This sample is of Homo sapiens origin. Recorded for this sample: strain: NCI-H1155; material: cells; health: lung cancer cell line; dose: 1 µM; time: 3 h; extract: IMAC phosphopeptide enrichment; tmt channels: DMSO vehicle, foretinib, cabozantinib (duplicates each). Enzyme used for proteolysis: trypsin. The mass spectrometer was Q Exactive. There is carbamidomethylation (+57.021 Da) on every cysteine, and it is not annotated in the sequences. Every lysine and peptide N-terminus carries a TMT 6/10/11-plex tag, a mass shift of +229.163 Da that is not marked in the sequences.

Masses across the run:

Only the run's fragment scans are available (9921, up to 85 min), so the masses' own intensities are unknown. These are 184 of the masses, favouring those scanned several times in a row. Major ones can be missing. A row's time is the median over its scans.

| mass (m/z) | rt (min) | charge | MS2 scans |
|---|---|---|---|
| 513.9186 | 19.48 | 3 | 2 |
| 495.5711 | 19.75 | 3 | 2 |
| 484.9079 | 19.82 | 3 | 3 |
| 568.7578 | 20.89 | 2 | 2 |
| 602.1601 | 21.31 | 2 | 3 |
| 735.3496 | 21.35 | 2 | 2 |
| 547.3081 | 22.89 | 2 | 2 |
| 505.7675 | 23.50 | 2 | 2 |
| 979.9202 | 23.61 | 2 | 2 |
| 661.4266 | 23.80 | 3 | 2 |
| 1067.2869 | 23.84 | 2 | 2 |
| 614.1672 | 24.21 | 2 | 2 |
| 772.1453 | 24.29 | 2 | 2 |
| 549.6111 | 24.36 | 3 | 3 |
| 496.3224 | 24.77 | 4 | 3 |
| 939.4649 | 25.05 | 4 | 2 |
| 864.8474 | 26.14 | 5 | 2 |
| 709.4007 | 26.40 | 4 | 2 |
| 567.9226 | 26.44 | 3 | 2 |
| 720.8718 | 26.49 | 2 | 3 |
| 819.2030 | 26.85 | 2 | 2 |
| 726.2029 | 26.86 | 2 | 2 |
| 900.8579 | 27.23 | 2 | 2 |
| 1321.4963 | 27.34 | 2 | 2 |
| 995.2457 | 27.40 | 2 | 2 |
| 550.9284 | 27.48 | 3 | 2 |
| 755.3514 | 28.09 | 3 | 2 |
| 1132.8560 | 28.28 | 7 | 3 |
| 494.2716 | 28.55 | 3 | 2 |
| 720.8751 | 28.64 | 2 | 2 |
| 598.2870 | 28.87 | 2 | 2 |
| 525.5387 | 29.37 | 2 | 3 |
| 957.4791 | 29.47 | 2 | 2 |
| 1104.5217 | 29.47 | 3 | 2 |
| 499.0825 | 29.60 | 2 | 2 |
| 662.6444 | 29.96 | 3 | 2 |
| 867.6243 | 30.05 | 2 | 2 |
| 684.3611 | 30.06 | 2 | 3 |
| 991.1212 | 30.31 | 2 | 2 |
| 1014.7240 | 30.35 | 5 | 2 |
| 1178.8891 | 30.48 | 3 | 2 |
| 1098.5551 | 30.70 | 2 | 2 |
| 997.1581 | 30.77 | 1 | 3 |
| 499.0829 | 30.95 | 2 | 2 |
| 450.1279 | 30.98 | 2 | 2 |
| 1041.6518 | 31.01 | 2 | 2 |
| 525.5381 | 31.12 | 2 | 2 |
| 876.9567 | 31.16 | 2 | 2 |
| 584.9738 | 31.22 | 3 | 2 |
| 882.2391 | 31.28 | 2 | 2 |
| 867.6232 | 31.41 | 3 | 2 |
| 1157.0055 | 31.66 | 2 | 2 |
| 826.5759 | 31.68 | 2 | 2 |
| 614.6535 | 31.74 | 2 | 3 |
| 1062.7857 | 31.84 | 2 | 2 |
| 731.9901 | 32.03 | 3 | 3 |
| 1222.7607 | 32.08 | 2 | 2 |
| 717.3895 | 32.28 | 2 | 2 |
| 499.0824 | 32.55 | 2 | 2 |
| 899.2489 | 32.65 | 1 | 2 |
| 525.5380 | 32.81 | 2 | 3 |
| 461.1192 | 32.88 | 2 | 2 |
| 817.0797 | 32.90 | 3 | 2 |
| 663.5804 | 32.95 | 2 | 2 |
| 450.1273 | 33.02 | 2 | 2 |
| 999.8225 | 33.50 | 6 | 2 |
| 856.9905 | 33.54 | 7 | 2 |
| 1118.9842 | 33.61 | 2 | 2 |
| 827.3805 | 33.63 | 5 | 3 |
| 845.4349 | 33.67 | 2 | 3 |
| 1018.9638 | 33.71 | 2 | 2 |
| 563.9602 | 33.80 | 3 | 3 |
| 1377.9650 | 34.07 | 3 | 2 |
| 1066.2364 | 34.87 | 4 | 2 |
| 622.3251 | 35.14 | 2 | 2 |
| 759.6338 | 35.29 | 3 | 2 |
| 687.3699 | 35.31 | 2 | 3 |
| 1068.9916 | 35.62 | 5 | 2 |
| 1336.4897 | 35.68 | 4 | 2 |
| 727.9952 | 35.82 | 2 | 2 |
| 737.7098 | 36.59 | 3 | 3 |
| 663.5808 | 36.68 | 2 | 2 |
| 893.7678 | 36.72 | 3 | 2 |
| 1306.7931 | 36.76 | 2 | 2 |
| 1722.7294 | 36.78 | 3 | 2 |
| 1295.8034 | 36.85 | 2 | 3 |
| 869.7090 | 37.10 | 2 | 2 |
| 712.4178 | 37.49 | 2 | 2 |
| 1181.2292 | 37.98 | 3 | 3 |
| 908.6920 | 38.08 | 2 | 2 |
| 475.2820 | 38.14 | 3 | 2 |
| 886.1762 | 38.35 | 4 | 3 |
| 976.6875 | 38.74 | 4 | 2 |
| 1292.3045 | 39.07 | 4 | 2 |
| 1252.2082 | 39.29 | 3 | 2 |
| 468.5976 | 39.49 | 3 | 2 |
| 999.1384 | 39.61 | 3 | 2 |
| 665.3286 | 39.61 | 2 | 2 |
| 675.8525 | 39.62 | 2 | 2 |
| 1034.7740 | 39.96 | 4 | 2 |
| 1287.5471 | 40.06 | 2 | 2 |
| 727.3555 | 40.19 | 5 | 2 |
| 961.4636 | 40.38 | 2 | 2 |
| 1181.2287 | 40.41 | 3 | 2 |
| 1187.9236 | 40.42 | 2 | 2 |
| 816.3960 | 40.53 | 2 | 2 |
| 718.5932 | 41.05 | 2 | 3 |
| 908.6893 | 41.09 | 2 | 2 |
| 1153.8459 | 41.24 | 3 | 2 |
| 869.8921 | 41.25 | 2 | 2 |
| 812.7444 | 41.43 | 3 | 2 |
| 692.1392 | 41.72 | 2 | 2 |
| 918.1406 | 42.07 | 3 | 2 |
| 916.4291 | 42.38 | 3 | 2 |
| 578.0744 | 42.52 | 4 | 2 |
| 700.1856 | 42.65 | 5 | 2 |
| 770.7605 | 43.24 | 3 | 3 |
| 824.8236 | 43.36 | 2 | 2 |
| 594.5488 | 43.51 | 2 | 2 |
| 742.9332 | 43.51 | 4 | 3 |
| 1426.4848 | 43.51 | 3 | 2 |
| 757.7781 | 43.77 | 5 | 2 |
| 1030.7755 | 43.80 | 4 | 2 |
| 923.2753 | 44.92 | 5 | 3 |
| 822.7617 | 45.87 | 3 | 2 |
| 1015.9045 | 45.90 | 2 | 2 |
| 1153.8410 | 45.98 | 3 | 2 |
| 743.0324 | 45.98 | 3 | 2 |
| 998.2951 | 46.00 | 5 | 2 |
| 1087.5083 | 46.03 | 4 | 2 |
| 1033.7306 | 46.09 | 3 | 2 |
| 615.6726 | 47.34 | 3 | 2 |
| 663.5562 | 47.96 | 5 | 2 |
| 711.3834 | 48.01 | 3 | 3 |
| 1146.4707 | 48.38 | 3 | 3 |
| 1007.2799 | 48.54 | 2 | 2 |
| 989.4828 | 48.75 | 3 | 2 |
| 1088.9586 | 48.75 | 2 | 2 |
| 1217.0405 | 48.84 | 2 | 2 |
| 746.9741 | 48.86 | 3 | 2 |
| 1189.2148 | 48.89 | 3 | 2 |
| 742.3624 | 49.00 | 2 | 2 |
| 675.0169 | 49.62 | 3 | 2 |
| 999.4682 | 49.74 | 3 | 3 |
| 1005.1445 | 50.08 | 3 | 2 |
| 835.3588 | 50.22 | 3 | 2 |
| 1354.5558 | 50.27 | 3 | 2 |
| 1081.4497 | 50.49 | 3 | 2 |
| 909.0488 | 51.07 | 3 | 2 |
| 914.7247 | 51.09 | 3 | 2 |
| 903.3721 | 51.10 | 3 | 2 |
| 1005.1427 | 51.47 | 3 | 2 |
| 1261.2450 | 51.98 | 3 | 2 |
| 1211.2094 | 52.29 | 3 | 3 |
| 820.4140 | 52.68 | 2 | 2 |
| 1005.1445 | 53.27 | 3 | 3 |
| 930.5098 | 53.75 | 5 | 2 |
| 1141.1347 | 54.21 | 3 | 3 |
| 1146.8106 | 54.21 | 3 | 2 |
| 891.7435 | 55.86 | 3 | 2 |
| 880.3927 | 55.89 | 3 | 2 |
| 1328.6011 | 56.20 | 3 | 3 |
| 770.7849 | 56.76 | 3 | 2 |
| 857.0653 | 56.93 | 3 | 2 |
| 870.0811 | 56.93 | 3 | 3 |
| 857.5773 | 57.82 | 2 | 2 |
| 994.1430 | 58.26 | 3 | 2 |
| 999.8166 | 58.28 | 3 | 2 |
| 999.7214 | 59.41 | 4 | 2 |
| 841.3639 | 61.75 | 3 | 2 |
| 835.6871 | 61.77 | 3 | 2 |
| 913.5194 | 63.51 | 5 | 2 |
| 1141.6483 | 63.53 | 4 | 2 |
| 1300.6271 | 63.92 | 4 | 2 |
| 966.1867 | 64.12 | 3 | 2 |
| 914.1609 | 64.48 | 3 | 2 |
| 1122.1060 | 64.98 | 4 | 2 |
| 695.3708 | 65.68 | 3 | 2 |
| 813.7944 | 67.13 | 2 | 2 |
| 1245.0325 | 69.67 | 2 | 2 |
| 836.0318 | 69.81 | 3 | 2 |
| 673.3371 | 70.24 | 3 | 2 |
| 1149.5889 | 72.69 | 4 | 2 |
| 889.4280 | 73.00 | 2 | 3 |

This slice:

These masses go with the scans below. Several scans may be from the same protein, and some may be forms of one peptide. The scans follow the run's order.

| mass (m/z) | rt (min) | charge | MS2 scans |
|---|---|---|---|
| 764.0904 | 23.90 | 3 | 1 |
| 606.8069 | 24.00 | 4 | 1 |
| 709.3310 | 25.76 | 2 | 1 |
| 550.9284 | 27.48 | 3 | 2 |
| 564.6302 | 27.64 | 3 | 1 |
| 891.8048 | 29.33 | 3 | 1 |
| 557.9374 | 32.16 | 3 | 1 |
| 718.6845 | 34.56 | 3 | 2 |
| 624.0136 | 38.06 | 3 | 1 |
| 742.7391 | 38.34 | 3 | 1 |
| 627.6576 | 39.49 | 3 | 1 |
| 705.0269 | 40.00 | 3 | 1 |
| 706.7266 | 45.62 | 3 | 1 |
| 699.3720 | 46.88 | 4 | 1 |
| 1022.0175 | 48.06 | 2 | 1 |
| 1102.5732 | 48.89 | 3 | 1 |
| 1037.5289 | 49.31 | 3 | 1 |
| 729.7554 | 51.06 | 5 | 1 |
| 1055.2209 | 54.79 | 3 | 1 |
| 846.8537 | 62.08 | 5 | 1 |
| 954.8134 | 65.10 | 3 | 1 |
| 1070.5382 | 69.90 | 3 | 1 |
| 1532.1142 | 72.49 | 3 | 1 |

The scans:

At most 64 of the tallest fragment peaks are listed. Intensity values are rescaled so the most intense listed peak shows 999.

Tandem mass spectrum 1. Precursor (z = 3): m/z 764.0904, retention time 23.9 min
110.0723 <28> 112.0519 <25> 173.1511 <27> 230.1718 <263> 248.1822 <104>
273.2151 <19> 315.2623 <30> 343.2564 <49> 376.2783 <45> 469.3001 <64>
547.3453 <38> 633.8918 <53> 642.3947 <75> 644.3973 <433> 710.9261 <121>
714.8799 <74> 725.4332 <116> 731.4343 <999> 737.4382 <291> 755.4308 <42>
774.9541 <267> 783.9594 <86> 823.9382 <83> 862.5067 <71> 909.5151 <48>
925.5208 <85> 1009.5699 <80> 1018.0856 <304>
Proposed peptide: IGS[+79.9663]TENLKHQPGGGK (prob. 98%)
Ions assigned: 110.0723 [imm(H)], 230.1718 [whole tag], 315.2623 [a_1], 343.2564 [b_1], 376.2783 [y_1], 469.3001 [b_3-H3PO4], 547.3453 [y_4], 633.8918 [y_8²⁺], 642.3947 [b_8-H3PO4²⁺], 644.3973 [y_5], 710.9261 [b_9-H3PO4²⁺], 731.4343 [prec-H3PO4³⁺], 755.4308 [y_6-NH3], 774.9541 [b_10-H3PO4²⁺], 823.9382 [b_10²⁺], 862.5067 [y_12²⁺], 909.5151 [y_7], 925.5208 [y_14-H3PO4²⁺]

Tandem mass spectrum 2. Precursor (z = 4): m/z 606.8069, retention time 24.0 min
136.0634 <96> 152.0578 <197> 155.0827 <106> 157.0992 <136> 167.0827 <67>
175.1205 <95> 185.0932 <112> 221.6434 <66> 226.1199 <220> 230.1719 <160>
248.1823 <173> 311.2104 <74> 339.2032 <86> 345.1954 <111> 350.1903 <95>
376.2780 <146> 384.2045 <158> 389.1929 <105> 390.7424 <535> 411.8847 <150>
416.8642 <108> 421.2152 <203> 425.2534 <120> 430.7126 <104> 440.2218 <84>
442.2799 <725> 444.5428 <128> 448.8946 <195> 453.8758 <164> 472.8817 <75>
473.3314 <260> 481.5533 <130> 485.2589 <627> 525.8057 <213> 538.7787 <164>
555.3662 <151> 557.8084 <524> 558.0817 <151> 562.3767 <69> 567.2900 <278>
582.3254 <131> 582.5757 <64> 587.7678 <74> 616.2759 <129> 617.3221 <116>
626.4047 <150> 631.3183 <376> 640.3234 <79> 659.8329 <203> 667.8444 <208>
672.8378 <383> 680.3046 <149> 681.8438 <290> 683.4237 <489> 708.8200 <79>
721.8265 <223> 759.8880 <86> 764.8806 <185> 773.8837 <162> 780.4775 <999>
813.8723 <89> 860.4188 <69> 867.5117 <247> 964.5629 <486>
Proposed peptide: DAS[+79.9663]PGRGSHGQTPSPGALPLGR (prob. 95%)
Ions assigned: 155.0827 [int(PG)], 157.0992 [int(PS-CO)], 167.0827 [int(PS-H2O)], 175.1205 [y_1], 185.0932 [int(PS)], 221.6434 [y_4²⁺], 226.1199 [int(PGA)], 230.1719 [whole tag], 339.2032 [int(PGAL)], 345.1954 [b_1], 390.7424 [y_8²⁺], 425.2534 [y_4-NH3], 442.2799 [y_4], 453.8758 [b_11³⁺], 485.2589 [b_3-H3PO4], 538.7787 [b_9-H3PO4²⁺], 555.3662 [y_5], 567.2900 [b_10-H3PO4²⁺], 587.7678 [b_9²⁺], 616.2759 [b_10²⁺], 626.4047 [y_6], 631.3183 [b_11-H3PO4²⁺], 680.3046 [b_11²⁺], 681.8438 [b_12-H3PO4²⁺], 683.4237 [y_7], 721.8265 [b_12-H2O²⁺], 773.8837 [b_14-H3PO4²⁺], 780.4775 [y_8], 813.8723 [b_14-H2O²⁺], 867.5117 [y_9], 964.5629 [y_10]

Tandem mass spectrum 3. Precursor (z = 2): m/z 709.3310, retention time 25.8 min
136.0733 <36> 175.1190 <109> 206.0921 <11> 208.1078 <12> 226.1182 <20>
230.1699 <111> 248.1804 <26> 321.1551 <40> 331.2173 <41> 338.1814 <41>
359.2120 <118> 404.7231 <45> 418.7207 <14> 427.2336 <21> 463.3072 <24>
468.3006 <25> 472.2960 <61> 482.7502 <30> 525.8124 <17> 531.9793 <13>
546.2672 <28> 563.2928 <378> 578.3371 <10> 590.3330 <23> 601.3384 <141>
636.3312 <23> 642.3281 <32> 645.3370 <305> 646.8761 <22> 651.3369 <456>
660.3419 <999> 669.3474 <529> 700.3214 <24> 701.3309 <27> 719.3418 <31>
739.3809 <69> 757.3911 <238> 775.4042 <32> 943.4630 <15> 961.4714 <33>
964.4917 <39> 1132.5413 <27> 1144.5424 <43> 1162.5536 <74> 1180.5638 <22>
Proposed peptide: EIESS[+79.9663]PQYR (prob. 90%) / EIES[+79.9663]SPQYR (prob. 10%)
These differ only in where the modification sits.
Ions assigned under the best match: 136.0733 [imm(Y)], 175.1190 [y_1], 226.1182 [int(PQ)], 230.1699 [whole tag], 321.1551 [y_2-NH3], 331.2173 [a_1], 338.1814 [y_2], 359.2120 [b_1], 472.2960 [b_2], 546.2672 [y_4-NH3], 563.2928 [y_4], 601.3384 [b_3], 660.3419 [prec-H3PO4²⁺], 700.3214 [prec-H2O²⁺], 719.3418 [y_6-H3PO4], 757.3911 [b_5-H3PO4], 961.4714 [y_8-H3PO4]

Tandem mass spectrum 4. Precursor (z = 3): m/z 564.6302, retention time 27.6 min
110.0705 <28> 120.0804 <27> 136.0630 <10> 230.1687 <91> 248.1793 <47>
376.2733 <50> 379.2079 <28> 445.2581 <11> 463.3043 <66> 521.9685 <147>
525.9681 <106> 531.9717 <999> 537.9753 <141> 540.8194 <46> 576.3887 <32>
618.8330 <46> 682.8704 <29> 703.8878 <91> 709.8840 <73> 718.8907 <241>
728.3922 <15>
Proposed peptide: QSS[+79.9663]SRFNLSK (prob. 70%) / QSSS[+79.9663]RFNLSK (prob. 25%)
These differ only in where the modification sits.
Ions assigned under the best match: 120.0804 [imm(F)], 230.1687 [whole tag], 376.2733 [y_1], 379.2079 [b_5-H3PO4²⁺], 445.2581 [b_2], 463.3043 [y_2], 531.9717 [prec-H3PO4³⁺], 540.8194 [y_7²⁺], 576.3887 [y_3]

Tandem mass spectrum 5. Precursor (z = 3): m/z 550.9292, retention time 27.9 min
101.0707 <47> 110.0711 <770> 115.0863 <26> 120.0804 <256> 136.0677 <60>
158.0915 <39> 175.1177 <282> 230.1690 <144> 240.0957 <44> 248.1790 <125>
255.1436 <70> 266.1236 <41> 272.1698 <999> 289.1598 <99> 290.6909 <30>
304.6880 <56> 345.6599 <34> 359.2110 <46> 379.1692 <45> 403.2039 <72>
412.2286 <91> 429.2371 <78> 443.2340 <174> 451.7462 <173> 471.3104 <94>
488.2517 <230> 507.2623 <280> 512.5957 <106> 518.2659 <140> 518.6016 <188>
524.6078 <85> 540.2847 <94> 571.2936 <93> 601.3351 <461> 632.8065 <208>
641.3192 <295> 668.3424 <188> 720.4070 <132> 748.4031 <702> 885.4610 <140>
Proposed peptide: EELFHQQGT[+79.9663]PR (prob. 99%)
Ions assigned: 101.0707 [imm(Q)], 110.0711 [imm(H)], 120.0804 [imm(F)], 158.0915 [y_1-NH3], 175.1177 [y_1], 230.1690 [whole tag], 255.1436 [y_2-NH3], 266.1236 [int(HQ)], 272.1698 [y_2], 359.2110 [b_1], 403.2039 [y_7-H3PO4²⁺], 412.2286 [y_4-H3PO4], 443.2340 [b_5²⁺], 488.2517 [b_2], 507.2623 [b_6²⁺], 518.2659 [prec-H3PO4³⁺], 518.6016 [prec-H3PO4³⁺ isotope], 540.2847 [y_5-H3PO4], 571.2936 [b_7²⁺], 601.3351 [b_3], 641.3192 [b_9-H3PO4²⁺], 668.3424 [y_6-H3PO4], 720.4070 [a_4], 748.4031 [b_4], 885.4610 [b_5]

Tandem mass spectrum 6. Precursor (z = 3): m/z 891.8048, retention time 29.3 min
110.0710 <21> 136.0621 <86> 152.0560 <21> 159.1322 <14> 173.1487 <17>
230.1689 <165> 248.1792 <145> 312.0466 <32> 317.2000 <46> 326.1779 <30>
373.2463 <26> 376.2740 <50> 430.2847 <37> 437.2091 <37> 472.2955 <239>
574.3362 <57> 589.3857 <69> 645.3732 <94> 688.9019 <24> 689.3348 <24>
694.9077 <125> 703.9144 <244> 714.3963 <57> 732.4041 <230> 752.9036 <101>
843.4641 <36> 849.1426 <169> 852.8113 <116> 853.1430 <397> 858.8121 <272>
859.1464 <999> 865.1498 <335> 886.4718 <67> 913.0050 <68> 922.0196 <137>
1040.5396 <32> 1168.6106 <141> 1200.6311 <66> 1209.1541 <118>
Proposed peptide: SLGSASPGPGQPPLSS[+79.9663]PTRGGVK at M+1 (prob. 80%) / SLGSASPGPGQPPLS[+79.9663]SPTRGGVK at M+1 (prob. 15%)
These differ only in where the modification sits.
Ions assigned under the best match: 230.1689 [whole tag], 317.2000 [b_1], 373.2463 [y_5²⁺], 376.2740 [y_1], 430.2847 [b_2], 437.2091 [int(PGPGQ)], 472.2955 [y_7²⁺], 574.3362 [b_4], 589.3857 [y_4], 645.3732 [b_5], 703.9144 [y_12-H3PO4²⁺], 714.3963 [b_6-H2O], 732.4041 [b_6], 752.9036 [y_12²⁺], 858.8121 [prec-H3PO4³⁺], 859.1464 [prec-H3PO4³⁺ isotope], 886.4718 [b_8], 922.0196 [y_17-H3PO4²⁺], 1168.6106 [b_11]

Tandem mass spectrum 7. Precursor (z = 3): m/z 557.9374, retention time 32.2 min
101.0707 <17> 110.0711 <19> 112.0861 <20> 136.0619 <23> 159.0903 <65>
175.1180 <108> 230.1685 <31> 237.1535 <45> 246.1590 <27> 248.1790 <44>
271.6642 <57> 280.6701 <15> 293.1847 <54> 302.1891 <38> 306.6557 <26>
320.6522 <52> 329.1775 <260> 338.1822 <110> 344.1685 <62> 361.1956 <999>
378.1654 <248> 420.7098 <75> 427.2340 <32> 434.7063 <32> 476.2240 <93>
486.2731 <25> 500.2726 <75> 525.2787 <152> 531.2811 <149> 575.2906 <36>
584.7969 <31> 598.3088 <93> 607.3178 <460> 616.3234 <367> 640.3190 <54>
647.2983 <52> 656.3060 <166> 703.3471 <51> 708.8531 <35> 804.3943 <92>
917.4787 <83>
Proposed peptide: SRS[+79.9663]DITQVDWR (prob. 80%) / S[+79.9663]RSDITQVDWR (prob. 20%)
These differ only in where the modification sits.
Ions assigned under the best match: 101.0707 [imm(Q)], 112.0861 [imm(R-NH3)], 159.0903 [imm(W)], 175.1180 [y_1], 230.1685 [whole tag], 237.1535 [b_2²⁺], 271.6642 [b_3-H3PO4²⁺], 320.6522 [b_3²⁺], 329.1775 [b_4-H3PO4²⁺], 344.1685 [y_2-NH3], 361.1956 [y_2], 378.1654 [b_4²⁺], 434.7063 [b_5²⁺], 476.2240 [y_3], 500.2726 [b_7-H3PO4²⁺], 525.2787 [prec-H3PO4³⁺], 575.2906 [y_4], 607.3178 [b_9-H3PO4²⁺], 647.2983 [b_9-H2O²⁺], 656.3060 [b_9²⁺], 703.3471 [y_5], 804.3943 [y_6], 917.4787 [y_7]

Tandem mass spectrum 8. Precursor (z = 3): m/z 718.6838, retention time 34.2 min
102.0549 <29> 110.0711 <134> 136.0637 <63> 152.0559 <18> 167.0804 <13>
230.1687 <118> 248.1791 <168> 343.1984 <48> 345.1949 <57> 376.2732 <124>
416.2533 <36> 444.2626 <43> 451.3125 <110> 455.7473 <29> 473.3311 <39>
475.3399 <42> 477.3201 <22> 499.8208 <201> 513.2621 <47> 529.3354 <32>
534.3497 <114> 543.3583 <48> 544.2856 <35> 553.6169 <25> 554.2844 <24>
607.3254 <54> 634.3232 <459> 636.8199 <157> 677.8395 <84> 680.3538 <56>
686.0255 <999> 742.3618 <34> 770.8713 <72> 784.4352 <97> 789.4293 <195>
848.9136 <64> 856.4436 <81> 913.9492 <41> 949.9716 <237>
Proposed peptide: DVYLS[+79.9663]PRDDGYSTK (prob. 99%)
Ions assigned: 230.1687 [whole tag], 345.1949 [b_1], 376.2732 [y_1], 444.2626 [b_2], 477.3201 [y_2], 607.3254 [b_3], 634.3232 [y_9²⁺], 636.8199 [b_9-H3PO4²⁺], 686.0255 [prec-H3PO4³⁺], 784.4352 [y_5], 789.4293 [b_5-H3PO4], 856.4436 [y_13-H3PO4²⁺]

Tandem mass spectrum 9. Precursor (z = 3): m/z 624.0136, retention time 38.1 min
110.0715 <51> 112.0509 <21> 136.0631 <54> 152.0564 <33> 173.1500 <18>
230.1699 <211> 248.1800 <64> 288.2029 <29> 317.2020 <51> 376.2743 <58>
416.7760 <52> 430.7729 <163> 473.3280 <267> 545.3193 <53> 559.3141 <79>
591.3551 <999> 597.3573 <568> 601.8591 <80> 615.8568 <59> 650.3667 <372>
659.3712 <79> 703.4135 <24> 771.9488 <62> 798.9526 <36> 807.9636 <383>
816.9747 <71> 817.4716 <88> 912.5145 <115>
Proposed peptide: SWKPCLS[+79.9663]PK (prob. 99%)
Ions assigned: 230.1699 [whole tag], 317.2020 [b_1], 376.2743 [y_1], 430.7729 [b_3²⁺], 473.3280 [y_2], 559.3141 [b_5²⁺], 591.3551 [prec-H3PO4³⁺], 615.8568 [b_6²⁺], 650.3667 [b_7-H3PO4²⁺], 912.5145 [y_6-H3PO4]

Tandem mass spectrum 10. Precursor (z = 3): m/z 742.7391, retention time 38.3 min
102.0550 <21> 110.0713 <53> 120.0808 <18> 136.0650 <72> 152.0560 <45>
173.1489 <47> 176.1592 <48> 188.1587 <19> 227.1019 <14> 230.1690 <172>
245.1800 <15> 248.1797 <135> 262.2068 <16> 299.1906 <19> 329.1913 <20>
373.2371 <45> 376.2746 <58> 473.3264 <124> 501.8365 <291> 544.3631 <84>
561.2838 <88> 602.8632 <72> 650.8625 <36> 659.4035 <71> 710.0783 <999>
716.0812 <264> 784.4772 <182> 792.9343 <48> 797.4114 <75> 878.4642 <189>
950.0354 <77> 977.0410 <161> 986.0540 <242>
Proposed peptide: S[+79.9663]FDHLISDTKAPK (prob. 99%)
Ions assigned: 110.0713 [imm(H)], 120.0808 [imm(F)], 230.1690 [whole tag], 376.2746 [y_1], 473.3264 [y_2], 501.8365 [y_5²⁺], 544.3631 [y_3], 561.2838 [b_3-H3PO4], 602.8632 [y_7²⁺], 659.4035 [y_8²⁺], 710.0783 [prec-H3PO4³⁺], 784.4772 [y_10²⁺], 792.9343 [b_10-H3PO4²⁺]

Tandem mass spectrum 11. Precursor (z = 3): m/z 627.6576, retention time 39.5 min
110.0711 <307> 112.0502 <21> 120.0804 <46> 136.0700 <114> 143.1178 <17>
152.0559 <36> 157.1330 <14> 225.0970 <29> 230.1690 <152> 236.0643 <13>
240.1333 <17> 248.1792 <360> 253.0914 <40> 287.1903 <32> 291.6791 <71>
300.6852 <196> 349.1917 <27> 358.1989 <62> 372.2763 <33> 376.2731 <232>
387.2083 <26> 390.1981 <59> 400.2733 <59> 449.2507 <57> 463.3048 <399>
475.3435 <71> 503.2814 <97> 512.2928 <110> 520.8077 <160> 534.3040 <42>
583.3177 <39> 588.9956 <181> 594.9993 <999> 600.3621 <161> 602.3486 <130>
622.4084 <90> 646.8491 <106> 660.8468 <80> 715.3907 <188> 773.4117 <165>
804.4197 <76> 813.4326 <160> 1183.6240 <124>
Proposed peptide: CLVNGLS[+79.9663]LDHSK (prob. 99%)
Ions assigned: 110.0711 [imm(H)], 225.0970 [int(HS)], 230.1690 [whole tag], 253.0914 [int(DH)], 291.6791 [y_3-H2O²⁺], 300.6852 [y_3²⁺], 349.1917 [y_4-H2O²⁺], 358.1989 [y_4²⁺], 376.2731 [y_1], 390.1981 [b_1], 449.2507 [y_6-H3PO4²⁺], 463.3048 [y_2], 503.2814 [b_2], 534.3040 [y_8-H3PO4²⁺], 594.9993 [prec-H3PO4³⁺], 600.3621 [y_3], 602.3486 [b_3], 660.8468 [b_10-H3PO4²⁺], 715.3907 [y_4], 773.4117 [b_5], 1183.6240 [b_9-H3PO4]

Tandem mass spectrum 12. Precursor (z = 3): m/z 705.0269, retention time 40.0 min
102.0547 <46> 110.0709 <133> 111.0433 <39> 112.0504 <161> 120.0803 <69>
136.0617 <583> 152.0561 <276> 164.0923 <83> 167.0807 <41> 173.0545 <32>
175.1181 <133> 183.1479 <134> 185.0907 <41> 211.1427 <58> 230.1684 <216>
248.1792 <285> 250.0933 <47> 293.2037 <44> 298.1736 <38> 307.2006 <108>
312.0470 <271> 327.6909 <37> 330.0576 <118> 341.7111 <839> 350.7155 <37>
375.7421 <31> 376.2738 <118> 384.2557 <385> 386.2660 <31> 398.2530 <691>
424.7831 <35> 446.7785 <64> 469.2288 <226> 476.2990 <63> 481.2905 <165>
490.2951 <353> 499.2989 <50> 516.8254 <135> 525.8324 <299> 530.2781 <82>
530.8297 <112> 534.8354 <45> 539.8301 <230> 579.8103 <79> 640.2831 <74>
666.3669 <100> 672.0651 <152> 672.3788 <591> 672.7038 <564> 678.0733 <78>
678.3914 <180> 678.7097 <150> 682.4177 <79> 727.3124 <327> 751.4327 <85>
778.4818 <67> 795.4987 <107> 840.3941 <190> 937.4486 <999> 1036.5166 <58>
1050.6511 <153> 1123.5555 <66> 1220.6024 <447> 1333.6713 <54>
Proposed peptide: RVQS[+79.9663]LPSVPLSCAAYR (prob. 99%)
Ions assigned: 167.0807 [int(PS-H2O)], 175.1181 [y_1], 183.1479 [int(LP-CO)], 185.0907 [int(PS)], 211.1427 [int(LP)], 230.1684 [whole tag], 298.1736 [int(LPS)], 307.2006 [b_3²⁺], 341.7111 [b_4-H3PO4²⁺], 386.2660 [b_1], 398.2530 [b_5-H3PO4²⁺], 446.7785 [b_6-H3PO4²⁺], 469.2288 [y_8²⁺], 490.2951 [b_7-H3PO4²⁺], 530.2781 [b_7-H2O²⁺], 539.8301 [b_8-H3PO4²⁺], 579.8103 [b_8-H2O²⁺], 640.2831 [y_5], 682.4177 [b_4-H3PO4], 727.3124 [y_6], 795.4987 [b_5-H3PO4], 840.3941 [y_7], 937.4486 [y_8], 1036.5166 [y_9], 1123.5555 [y_10], 1220.6024 [y_11], 1333.6713 [y_12]

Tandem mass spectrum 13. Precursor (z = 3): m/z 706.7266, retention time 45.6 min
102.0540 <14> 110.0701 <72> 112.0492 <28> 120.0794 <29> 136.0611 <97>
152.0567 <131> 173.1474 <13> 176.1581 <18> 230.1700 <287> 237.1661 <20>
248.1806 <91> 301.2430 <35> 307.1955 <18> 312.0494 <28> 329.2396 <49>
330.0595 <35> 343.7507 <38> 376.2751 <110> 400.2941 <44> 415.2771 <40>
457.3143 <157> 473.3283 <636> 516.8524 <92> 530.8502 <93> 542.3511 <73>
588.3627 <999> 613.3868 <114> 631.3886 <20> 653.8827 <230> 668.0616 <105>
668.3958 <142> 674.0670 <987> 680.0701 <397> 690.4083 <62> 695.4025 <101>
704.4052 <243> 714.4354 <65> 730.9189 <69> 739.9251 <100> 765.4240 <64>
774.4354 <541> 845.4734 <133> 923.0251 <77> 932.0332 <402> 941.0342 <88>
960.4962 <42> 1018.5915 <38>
Proposed peptide: VKLNFDMTAS[+79.9663]PK (prob. 99%)
Ions assigned: 120.0794 [imm(F)], 230.1700 [whole tag], 237.1661 [y_2²⁺], 301.2430 [a_1], 307.1955 [y_4-H3PO4²⁺], 329.2396 [b_1], 343.7507 [b_2²⁺], 376.2751 [y_1], 400.2941 [b_3²⁺], 457.3143 [b_4²⁺], 473.3283 [y_2], 530.8502 [b_5²⁺], 542.3511 [y_3-H3PO4], 588.3627 [b_6²⁺], 613.3868 [y_4-H3PO4], 653.8827 [b_7²⁺], 674.0670 [prec-H3PO4³⁺], 695.4025 [b_8-H2O²⁺], 704.4052 [b_8²⁺], 714.4354 [y_5-H3PO4], 730.9189 [b_9-H2O²⁺], 739.9251 [b_9²⁺], 774.4354 [b_10-H3PO4²⁺], 845.4734 [y_6-H3PO4], 960.4962 [y_7-H3PO4]

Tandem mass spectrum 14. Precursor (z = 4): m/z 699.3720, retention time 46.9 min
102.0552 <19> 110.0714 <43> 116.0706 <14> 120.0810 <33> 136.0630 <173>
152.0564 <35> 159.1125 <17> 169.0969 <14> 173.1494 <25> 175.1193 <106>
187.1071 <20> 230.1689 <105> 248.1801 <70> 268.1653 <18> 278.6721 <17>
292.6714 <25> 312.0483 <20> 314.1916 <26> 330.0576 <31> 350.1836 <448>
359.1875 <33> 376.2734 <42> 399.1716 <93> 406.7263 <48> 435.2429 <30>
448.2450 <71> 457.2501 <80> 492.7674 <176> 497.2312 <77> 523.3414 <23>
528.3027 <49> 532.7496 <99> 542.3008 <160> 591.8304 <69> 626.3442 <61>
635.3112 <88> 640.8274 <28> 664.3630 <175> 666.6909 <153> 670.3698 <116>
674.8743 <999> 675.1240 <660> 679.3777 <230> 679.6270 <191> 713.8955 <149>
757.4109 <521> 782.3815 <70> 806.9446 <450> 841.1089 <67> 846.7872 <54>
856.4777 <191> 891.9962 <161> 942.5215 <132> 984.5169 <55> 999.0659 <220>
Proposed peptide: S[+79.9663]REDLTAVVSVSTKFPAYER at M+1 (prob. 99%)
Ions assigned: 102.0552 [imm(E)], 120.0810 [imm(F)], 159.1125 [int(VS-CO)], 169.0969 [int(PA)], 175.1193 [y_1], 187.1071 [int(VS)], 230.1689 [whole tag], 292.6714 [b_3-H3PO4²⁺], 350.1836 [b_4-H3PO4²⁺], 399.1716 [b_4²⁺], 406.7263 [b_5-H3PO4²⁺], 457.2501 [b_6-H3PO4²⁺], 492.7674 [b_7-H3PO4²⁺], 497.2312 [b_6-H2O²⁺], 532.7496 [b_7-H2O²⁺], 542.3008 [b_8-H3PO4²⁺], 591.8304 [b_9-H3PO4²⁺], 635.3112 [y_5], 640.8274 [b_9²⁺], 664.3630 [y_9²⁺], 713.8955 [y_10²⁺], 757.4109 [y_11²⁺], 782.3815 [y_6], 806.9446 [y_12²⁺], 856.4777 [y_13²⁺], 891.9962 [y_14²⁺], 942.5215 [y_15²⁺], 984.5169 [b_7-H3PO4], 999.0659 [y_16²⁺]

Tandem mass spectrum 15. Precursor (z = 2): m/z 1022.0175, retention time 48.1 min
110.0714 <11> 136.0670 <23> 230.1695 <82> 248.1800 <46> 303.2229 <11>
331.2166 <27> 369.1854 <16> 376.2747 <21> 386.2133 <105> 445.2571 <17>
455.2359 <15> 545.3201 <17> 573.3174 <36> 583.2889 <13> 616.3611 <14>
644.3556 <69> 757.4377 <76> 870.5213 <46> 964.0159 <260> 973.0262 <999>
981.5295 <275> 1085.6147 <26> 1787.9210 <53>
Proposed peptide: TNQAILSQLYQS[+79.9663]PNR at M+1 (prob. 99%)
Ions assigned: 230.1695 [whole tag], 303.2229 [a_1], 331.2166 [b_1], 369.1854 [y_3-NH3], 386.2133 [y_3], 445.2571 [b_2], 455.2359 [y_4-H3PO4], 545.3201 [a_3], 573.3174 [b_3], 583.2889 [y_5-H3PO4], 616.3611 [a_4], 644.3556 [b_4], 757.4377 [b_5], 870.5213 [b_6], 1085.6147 [b_8]

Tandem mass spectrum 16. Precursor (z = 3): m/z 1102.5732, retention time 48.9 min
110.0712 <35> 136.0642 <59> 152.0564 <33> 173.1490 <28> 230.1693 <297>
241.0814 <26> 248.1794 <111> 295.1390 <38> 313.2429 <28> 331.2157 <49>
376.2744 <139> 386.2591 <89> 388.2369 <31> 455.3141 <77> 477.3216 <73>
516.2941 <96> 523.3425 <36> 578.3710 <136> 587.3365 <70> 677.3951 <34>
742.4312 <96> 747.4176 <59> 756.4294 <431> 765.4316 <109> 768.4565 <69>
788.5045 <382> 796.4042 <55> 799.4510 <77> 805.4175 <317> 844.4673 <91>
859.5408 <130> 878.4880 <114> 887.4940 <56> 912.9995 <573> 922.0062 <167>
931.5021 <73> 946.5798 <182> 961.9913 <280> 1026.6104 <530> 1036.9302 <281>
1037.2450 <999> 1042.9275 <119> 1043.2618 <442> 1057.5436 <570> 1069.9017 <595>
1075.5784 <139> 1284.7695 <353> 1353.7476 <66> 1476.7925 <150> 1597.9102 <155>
Proposed peptide: TGQAGSLSGS[+79.9663]PKPFS[+79.9663]PQLSAPITTK at M+1 (prob. 98%)
Ions assigned: 230.1693 [whole tag], 331.2157 [b_1], 376.2744 [y_1], 388.2369 [b_2], 455.3141 [int(PK)], 477.3216 [y_2], 516.2941 [b_3], 578.3710 [y_3], 587.3365 [b_4], 677.3951 [y_11-H3PO4²⁺], 756.4294 [b_12-H3PO4²⁺], 788.5045 [y_5], 796.4042 [b_12-H2O²⁺], 799.4510 [y_13-H3PO4²⁺], 805.4175 [b_12²⁺], 844.4673 [b_7], 859.5408 [y_6], 878.4880 [b_14-H3PO4²⁺], 931.5021 [b_8], 946.5798 [y_7], 961.9913 [b_15-H3PO4²⁺], 1026.6104 [y_15-H3PO4²⁺], 1057.5436 [b_10-H3PO4], 1284.7695 [y_10], 1597.9102 [y_13-H3PO4]

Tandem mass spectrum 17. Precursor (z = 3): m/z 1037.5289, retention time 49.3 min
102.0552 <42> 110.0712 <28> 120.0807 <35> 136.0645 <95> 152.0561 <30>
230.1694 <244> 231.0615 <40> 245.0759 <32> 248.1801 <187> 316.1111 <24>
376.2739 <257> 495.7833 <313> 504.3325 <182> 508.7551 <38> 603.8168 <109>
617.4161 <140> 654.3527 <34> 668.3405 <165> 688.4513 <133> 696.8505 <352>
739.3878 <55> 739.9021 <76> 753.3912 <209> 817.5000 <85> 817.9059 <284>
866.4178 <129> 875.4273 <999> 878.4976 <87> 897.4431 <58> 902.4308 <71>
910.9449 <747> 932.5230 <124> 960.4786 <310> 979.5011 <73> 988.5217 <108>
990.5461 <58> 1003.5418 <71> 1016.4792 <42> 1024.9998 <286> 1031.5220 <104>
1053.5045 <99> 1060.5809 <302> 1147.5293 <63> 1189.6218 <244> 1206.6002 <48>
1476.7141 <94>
Proposed peptide: SKSNDSEEGLEDAVEGADEALQK at M+2 (prob. 99%)
Ions assigned: 102.0552 [imm(E)], 230.1694 [whole tag], 245.0759 [int(ED)], 316.1111 [int(EEG)], 376.2739 [y_1], 495.7833 [b_5²⁺], 504.3325 [y_2], 603.8168 [b_7²⁺], 617.4161 [y_3], 668.3405 [b_8²⁺], 688.4513 [y_4], 696.8505 [b_9²⁺], 753.3912 [b_10²⁺], 817.5000 [y_5], 817.9059 [b_11²⁺], 866.4178 [b_12-H2O²⁺], 875.4273 [b_12²⁺], 902.4308 [b_13-NH3²⁺], 910.9449 [b_13²⁺], 932.5230 [y_6], 960.4786 [b_14²⁺], 1016.4792 [b_15-NH3²⁺], 1024.9998 [b_15²⁺], 1053.5045 [b_16²⁺], 1060.5809 [y_8], 1189.6218 [y_9]

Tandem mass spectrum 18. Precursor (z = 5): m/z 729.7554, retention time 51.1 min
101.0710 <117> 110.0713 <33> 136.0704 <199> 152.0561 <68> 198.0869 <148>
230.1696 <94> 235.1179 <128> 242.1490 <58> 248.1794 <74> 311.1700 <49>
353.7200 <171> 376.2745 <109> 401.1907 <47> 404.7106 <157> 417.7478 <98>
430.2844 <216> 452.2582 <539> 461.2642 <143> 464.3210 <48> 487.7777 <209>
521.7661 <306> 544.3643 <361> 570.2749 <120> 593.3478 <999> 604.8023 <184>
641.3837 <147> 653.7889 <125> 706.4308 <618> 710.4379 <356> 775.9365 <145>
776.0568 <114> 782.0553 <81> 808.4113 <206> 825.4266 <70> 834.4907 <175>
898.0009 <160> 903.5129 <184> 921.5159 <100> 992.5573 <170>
Proposed peptide: TVYLQSALS[+79.9663]SSTSAEKFPS[+79.9663]PHPS[+79.9663]PAK (prob. 25%) / TVYLQSALSS[+79.9663]STSAEKFPS[+79.9663]PHPS[+79.9663]PAK (prob. 20%) / TVYLQSALSSS[+79.9663]TSAEKFPS[+79.9663]PHPS[+79.9663]PAK (prob. 15%) / TVYLQSALSSSTS[+79.9663]AEKFPS[+79.9663]PHPS[+79.9663]PAK (prob. 15%)
These differ only in where the modification sits.
Ions assigned under the best match: 101.0710 [imm(Q)], 110.0713 [imm(H)], 230.1696 [whole tag], 235.1179 [int(PH)], 242.1490 [int(LQ)], 376.2745 [y_1], 404.7106 [y_5²⁺], 430.2844 [b_2], 521.7661 [y_7²⁺], 544.3643 [y_3], 593.3478 [b_3], 604.8023 [y_9-H3PO4²⁺], 653.7889 [y_9²⁺], 706.4308 [b_4], 710.4379 [y_5-H3PO4], 808.4113 [y_5], 834.4907 [b_5], 903.5129 [b_6-H2O], 921.5159 [b_6], 992.5573 [b_7]

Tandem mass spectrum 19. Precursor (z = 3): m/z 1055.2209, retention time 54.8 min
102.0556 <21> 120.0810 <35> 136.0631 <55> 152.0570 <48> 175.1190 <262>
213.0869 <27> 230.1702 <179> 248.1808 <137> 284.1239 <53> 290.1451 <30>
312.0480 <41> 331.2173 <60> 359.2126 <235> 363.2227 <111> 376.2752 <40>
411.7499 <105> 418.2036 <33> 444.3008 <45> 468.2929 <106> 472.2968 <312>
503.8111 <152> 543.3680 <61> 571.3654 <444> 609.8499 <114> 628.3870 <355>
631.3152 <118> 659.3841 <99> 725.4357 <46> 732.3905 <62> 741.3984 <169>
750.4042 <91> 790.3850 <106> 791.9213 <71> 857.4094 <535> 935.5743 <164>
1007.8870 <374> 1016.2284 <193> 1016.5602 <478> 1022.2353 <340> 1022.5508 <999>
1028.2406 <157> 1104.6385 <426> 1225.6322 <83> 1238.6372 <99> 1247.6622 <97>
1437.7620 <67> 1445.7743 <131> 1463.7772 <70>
Proposed peptide: ELVGPPLAETVFTPKTS[+79.9663]PENVQDR at M+1 (prob. 90%) / ELVGPPLAETVFTPKT[+79.9663]SPENVQDR at M+1 (prob. 5%)
These differ only in where the modification sits.
Ions assigned under the best match: 102.0556 [imm(E)], 120.0810 [imm(F)], 175.1190 [y_1], 230.1702 [whole tag], 290.1451 [y_2], 331.2173 [a_1], 359.2126 [b_1], 418.2036 [y_3], 444.3008 [a_2], 472.2968 [b_2], 543.3680 [a_3], 571.3654 [b_3], 628.3870 [b_4], 631.3152 [y_5], 725.4357 [b_5], 741.3984 [y_11-H3PO4²⁺], 790.3850 [y_11²⁺], 791.9213 [y_12-H3PO4²⁺], 857.4094 [y_7], 935.5743 [b_7], 1022.2353 [prec-H3PO4³⁺], 1104.6385 [b_17-H3PO4²⁺], 1247.6622 [y_21-H3PO4²⁺], 1445.7743 [b_23-H3PO4²⁺]

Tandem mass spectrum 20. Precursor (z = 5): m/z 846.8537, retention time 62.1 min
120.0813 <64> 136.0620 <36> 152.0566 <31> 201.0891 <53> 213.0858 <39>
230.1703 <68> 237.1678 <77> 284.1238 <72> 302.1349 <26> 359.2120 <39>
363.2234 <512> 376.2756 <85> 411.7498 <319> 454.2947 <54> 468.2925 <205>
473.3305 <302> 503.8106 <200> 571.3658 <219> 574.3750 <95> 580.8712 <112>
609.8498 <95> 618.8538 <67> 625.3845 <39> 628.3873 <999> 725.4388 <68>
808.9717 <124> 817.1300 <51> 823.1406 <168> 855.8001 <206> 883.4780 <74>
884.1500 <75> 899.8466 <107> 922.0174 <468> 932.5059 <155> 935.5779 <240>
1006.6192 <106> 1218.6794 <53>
Proposed peptide: ELVGPPLAETVFT[+79.9663]PKTS[+79.9663]PENVQDRFALVTPK at M+2 (prob. 50%) / ELVGPPLAET[+79.9663]VFTPKTS[+79.9663]PENVQDRFALVTPK at M+2 (prob. 25%) / ELVGPPLAETVFTPKT[+79.9663]S[+79.9663]PENVQDRFALVTPK at M+2 (prob. 5%) / ELVGPPLAET[+79.9663]VFT[+79.9663]PKTSPENVQDRFALVTPK at M+2 (prob. 5%)
These differ only in where the modification sits.
Ions assigned under the best match: 120.0813 [imm(F)], 201.0891 [int(AE)], 230.1703 [whole tag], 237.1678 [y_2²⁺], 284.1238 [int(AET-H2O)], 302.1349 [int(AET)], 359.2120 [b_1], 376.2756 [y_1], 473.3305 [y_2], 571.3658 [b_3], 574.3750 [y_3], 580.8712 [y_8²⁺], 628.3873 [b_4], 725.4388 [b_5], 808.9717 [y_12²⁺], 855.8001 [y_18³⁺], 922.0174 [y_14²⁺], 935.5779 [b_7], 1006.6192 [b_8]

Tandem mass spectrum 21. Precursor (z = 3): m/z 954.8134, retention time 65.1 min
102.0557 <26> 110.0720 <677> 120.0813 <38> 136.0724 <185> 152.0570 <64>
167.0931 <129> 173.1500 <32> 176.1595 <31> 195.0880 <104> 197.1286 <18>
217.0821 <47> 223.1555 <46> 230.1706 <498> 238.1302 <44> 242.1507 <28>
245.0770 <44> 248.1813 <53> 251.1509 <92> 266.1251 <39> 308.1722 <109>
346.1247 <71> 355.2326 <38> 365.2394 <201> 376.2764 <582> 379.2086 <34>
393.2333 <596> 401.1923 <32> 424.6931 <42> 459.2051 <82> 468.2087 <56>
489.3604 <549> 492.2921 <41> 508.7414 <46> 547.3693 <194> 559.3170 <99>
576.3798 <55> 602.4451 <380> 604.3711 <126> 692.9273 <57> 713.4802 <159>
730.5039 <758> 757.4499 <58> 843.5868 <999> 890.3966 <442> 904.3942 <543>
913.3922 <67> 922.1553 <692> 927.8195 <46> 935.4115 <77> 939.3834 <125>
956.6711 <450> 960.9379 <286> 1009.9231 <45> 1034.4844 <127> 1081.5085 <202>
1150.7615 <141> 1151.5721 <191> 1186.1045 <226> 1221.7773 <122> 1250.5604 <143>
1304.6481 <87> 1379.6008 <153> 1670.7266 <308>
Proposed peptide: YPS[+79.9663]CESVTDEYAGHLIQILK at M+1 (prob. 75%) / YPSCES[+79.9663]VTDEYAGHLIQILK at M+1 (prob. 20%)
These differ only in where the modification sits.
Ions assigned under the best match: 102.0557 [imm(E)], 110.0720 [imm(H)], 167.0931 [int(GH-CO)], 195.0880 [int(GH)], 217.0821 [int(ES)], 223.1555 [int(HL-CO)], 230.1706 [whole tag], 242.1507 [int(IQ)], 245.0770 [int(DE)], 251.1509 [int(HL)], 266.1251 [int(AGH)], 308.1722 [int(GHL)], 346.1247 [int(TDE)], 355.2326 [int(LIQ)], 365.2394 [a_1], 376.2764 [y_1], 379.2086 [int(AGHL)], 393.2333 [b_1], 489.3604 [y_2], 492.2921 [int(HLIQ)], 547.3693 [y_7²⁺], 602.4451 [y_3], 692.9273 [y_10²⁺], 713.4802 [y_4-NH3], 730.5039 [y_4], 757.4499 [y_11²⁺], 843.5868 [y_5], 904.3942 [b_14-H3PO4²⁺], 935.4115 [b_6-H3PO4], 956.6711 [y_6], 960.9379 [b_15-H3PO4²⁺], 1009.9231 [b_15²⁺], 1034.4844 [b_7-H3PO4], 1081.5085 [b_17-H3PO4²⁺], 1150.7615 [y_8], 1186.1045 [y_19-H3PO4²⁺], 1250.5604 [b_9-H3PO4], 1379.6008 [b_10-H3PO4], 1670.7266 [b_13-H3PO4]

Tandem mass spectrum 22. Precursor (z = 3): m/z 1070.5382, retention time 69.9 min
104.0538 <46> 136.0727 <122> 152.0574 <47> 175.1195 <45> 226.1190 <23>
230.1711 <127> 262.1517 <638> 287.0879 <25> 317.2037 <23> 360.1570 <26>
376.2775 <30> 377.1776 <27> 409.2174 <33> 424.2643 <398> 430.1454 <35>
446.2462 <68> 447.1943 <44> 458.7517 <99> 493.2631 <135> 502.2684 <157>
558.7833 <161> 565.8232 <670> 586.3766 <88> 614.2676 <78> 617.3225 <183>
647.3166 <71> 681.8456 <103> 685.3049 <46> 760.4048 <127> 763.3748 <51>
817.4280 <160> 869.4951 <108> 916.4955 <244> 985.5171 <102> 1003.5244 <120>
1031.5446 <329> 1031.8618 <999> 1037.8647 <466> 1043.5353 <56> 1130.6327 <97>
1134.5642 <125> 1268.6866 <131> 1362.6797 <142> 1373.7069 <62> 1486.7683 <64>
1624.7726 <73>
Proposed peptide: SESGGLGVSMVEYVLSSS[+79.9663]PADKLDSR at M+1 (prob. 80%) / SESGGLGVSMVEYVLS[+79.9663]SSPADKLDSR at M+1 (prob. 10%) / SESGGLGVSMVEYVLSS[+79.9663]SPADKLDSR at M+1 (prob. 10%)
These differ only in where the modification sits.
Ions assigned under the best match: 104.0538 [imm(M)], 175.1195 [y_1], 230.1711 [whole tag], 262.1517 [y_2], 317.2037 [b_1], 360.1570 [int(MVE)], 377.1776 [y_3], 424.2643 [y_5²⁺], 446.2462 [b_2], 447.1943 [int(SMVE)], 565.8232 [y_8²⁺], 586.3766 [int(DKL)], 647.3166 [b_5], 760.4048 [b_6], 817.4280 [b_7], 869.4951 [int(PADKLD)], 916.4955 [b_8], 985.5171 [b_9-H2O], 1003.5244 [b_9], 1130.6327 [y_8], 1134.5642 [b_10], 1362.6797 [b_12]

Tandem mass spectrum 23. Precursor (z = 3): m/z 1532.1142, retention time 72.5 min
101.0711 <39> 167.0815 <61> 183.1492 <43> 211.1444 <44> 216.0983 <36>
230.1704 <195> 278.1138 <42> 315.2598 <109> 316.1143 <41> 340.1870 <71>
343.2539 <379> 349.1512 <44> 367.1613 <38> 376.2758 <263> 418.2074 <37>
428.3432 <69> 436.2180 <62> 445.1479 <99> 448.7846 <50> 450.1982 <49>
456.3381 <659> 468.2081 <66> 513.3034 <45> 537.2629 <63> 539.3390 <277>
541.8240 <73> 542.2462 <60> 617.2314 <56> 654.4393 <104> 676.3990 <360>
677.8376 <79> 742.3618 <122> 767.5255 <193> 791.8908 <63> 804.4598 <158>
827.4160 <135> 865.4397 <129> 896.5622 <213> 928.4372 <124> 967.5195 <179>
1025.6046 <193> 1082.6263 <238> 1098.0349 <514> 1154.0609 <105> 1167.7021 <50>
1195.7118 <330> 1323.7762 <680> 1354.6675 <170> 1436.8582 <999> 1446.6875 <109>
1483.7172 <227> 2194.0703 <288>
Proposed peptide: IIPTLEEGLQLPS[+79.9663]PTATSQLPLESDAVECLNYQHYK at M+1 (prob. 60%) / IIPTLEEGLQLPSPTATS[+79.9663]QLPLESDAVECLNYQHYK at M+1 (prob. 20%) / IIPTLEEGLQLPSPT[+79.9663]ATSQLPLESDAVECLNYQHYK at M+1 (prob. 10%) / IIPTLEEGLQLPSPTAT[+79.9663]SQLPLESDAVECLNYQHYK at M+1 (prob. 10%)
These differ only in where the modification sits.
Ions assigned under the best match: 101.0711 [imm(Q)], 183.1492 [int(IP-CO)], 211.1444 [int(IP)], 216.0983 [int(SQ)], 230.1704 [whole tag], 278.1138 [int(NY)], 315.2598 [a_1], 316.1143 [int(EEG)], 340.1870 [int(PLE)], 343.2539 [b_1], 376.2758 [y_1], 428.3432 [a_2], 456.3381 [b_2], 539.3390 [y_2], 542.2462 [int(PLESD)], 654.4393 [b_4], 676.3990 [y_3], 677.8376 [y_8²⁺], 742.3618 [y_9²⁺], 767.5255 [b_5], 791.8908 [y_10²⁺], 804.4598 [y_4], 827.4160 [y_11²⁺], 896.5622 [b_6], 928.4372 [y_13²⁺], 967.5195 [y_5], 1025.6046 [b_7], 1082.6263 [b_8], 1098.0349 [y_16²⁺], 1195.7118 [b_9], 1323.7762 [b_10], 1354.6675 [y_8], 1436.8582 [b_11], 1483.7172 [y_9]

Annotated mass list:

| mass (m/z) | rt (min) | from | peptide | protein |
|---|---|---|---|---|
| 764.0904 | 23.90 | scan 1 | IGS[+79.9663]TENLKHQPGGGK | MAPT |
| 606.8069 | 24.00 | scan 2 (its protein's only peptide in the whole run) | DAS[+79.9663]PGRGSHGQTPSPGALPLGR | SYN1 (rests on one peptide) |
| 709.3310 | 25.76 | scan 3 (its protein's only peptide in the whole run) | EIESS[+79.9663]PQYR (site uncertain) | ATXN2L (rests on one peptide) |
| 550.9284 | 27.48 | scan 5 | EELFHQQGT[+79.9663]PR | LMNB1 |
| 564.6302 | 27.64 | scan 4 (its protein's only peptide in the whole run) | QSS[+79.9663]SRFNLSK (site uncertain) | PPP2R5D (rests on one peptide) |
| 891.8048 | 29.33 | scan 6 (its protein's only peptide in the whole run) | SLGSASPGPGQPPLSS[+79.9663]PTRGGVK at M+1 (site uncertain) | ZDHHC5 (rests on one peptide) |
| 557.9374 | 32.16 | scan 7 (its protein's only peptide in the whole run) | SRS[+79.9663]DITQVDWR (site uncertain) | PLEKHM3 (rests on one peptide) |
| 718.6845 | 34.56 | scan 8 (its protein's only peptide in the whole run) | DVYLS[+79.9663]PRDDGYSTK | RBMX (or a close relative) (rests on one peptide) |
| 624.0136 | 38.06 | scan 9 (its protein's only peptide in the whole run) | SWKPCLS[+79.9663]PK | ZNF397 (rests on one peptide) |
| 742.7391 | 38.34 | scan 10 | S[+79.9663]FDHLISDTKAPK | NF1 |
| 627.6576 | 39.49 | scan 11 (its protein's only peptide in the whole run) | CLVNGLS[+79.9663]LDHSK | APBB1 (rests on one peptide) |
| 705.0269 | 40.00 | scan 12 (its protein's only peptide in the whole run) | RVQS[+79.9663]LPSVPLSCAAYR | PNPLA2 (rests on one peptide) |
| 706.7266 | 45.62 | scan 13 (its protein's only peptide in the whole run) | VKLNFDMTAS[+79.9663]PK | ZMYND8 (rests on one peptide) |
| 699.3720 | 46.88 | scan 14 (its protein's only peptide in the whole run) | S[+79.9663]REDLTAVVSVSTKFPAYER at M+1 | TJP2 (rests on one peptide) |
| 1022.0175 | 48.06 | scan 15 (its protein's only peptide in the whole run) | TNQAILSQLYQS[+79.9663]PNR at M+1 | ELAVL2 (rests on one peptide) |
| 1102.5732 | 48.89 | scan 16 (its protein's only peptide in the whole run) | TGQAGSLSGS[+79.9663]PKPFS[+79.9663]PQLSAPITTK at M+1 | ZMYND8 (rests on one peptide) |
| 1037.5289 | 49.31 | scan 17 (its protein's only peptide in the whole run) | SKSNDSEEGLEDAVEGADEALQK at M+2 | TCP11L1 (rests on one peptide) |
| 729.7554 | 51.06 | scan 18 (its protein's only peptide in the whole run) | TVYLQSALS[+79.9663]SSTSAEKFPS[+79.9663]PHPS[+79.9663]PAK (only a guess) | EI24, if the peptide is right (rests on one peptide) |
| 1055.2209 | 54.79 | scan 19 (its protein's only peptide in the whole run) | ELVGPPLAETVFTPKTS[+79.9663]PENVQDR at M+1 (site uncertain) | RANBP2 (rests on one peptide) |
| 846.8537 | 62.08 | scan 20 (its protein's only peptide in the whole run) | ELVGPPLAETVFT[+79.9663]PKTS[+79.9663]PENVQDRFALVTPK at M+2 (site uncertain) | RANBP2 (rests on one peptide) |
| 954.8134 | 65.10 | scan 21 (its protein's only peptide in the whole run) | YPS[+79.9663]CESVTDEYAGHLIQILK at M+1 (site uncertain) | AKAP11 (rests on one peptide) |
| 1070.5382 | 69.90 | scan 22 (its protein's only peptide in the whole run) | SESGGLGVSMVEYVLSSS[+79.9663]PADKLDSR at M+1 (site uncertain) | PUM2 (rests on one peptide) |
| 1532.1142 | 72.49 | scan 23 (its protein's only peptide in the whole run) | IIPTLEEGLQLPS[+79.9663]PTATSQLPLESDAVECLNYQHYK at M+1 (site uncertain) | HNRNPK (rests on one peptide) |

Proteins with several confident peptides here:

- Scans 13 and 16: 2 peptides of MYND-type zinc finger-containing chromatin reader ZMYND8 (ZMYND8, Q9ULU4). These scans cover residues 397-408 and 481-505 of its 1186 residues.
- Scans 19 and 20: 2 peptides of E3 SUMO-protein ligase RanBP2 (RANBP2, P49792). These scans cover residues 1384-1414 of its 3224 residues.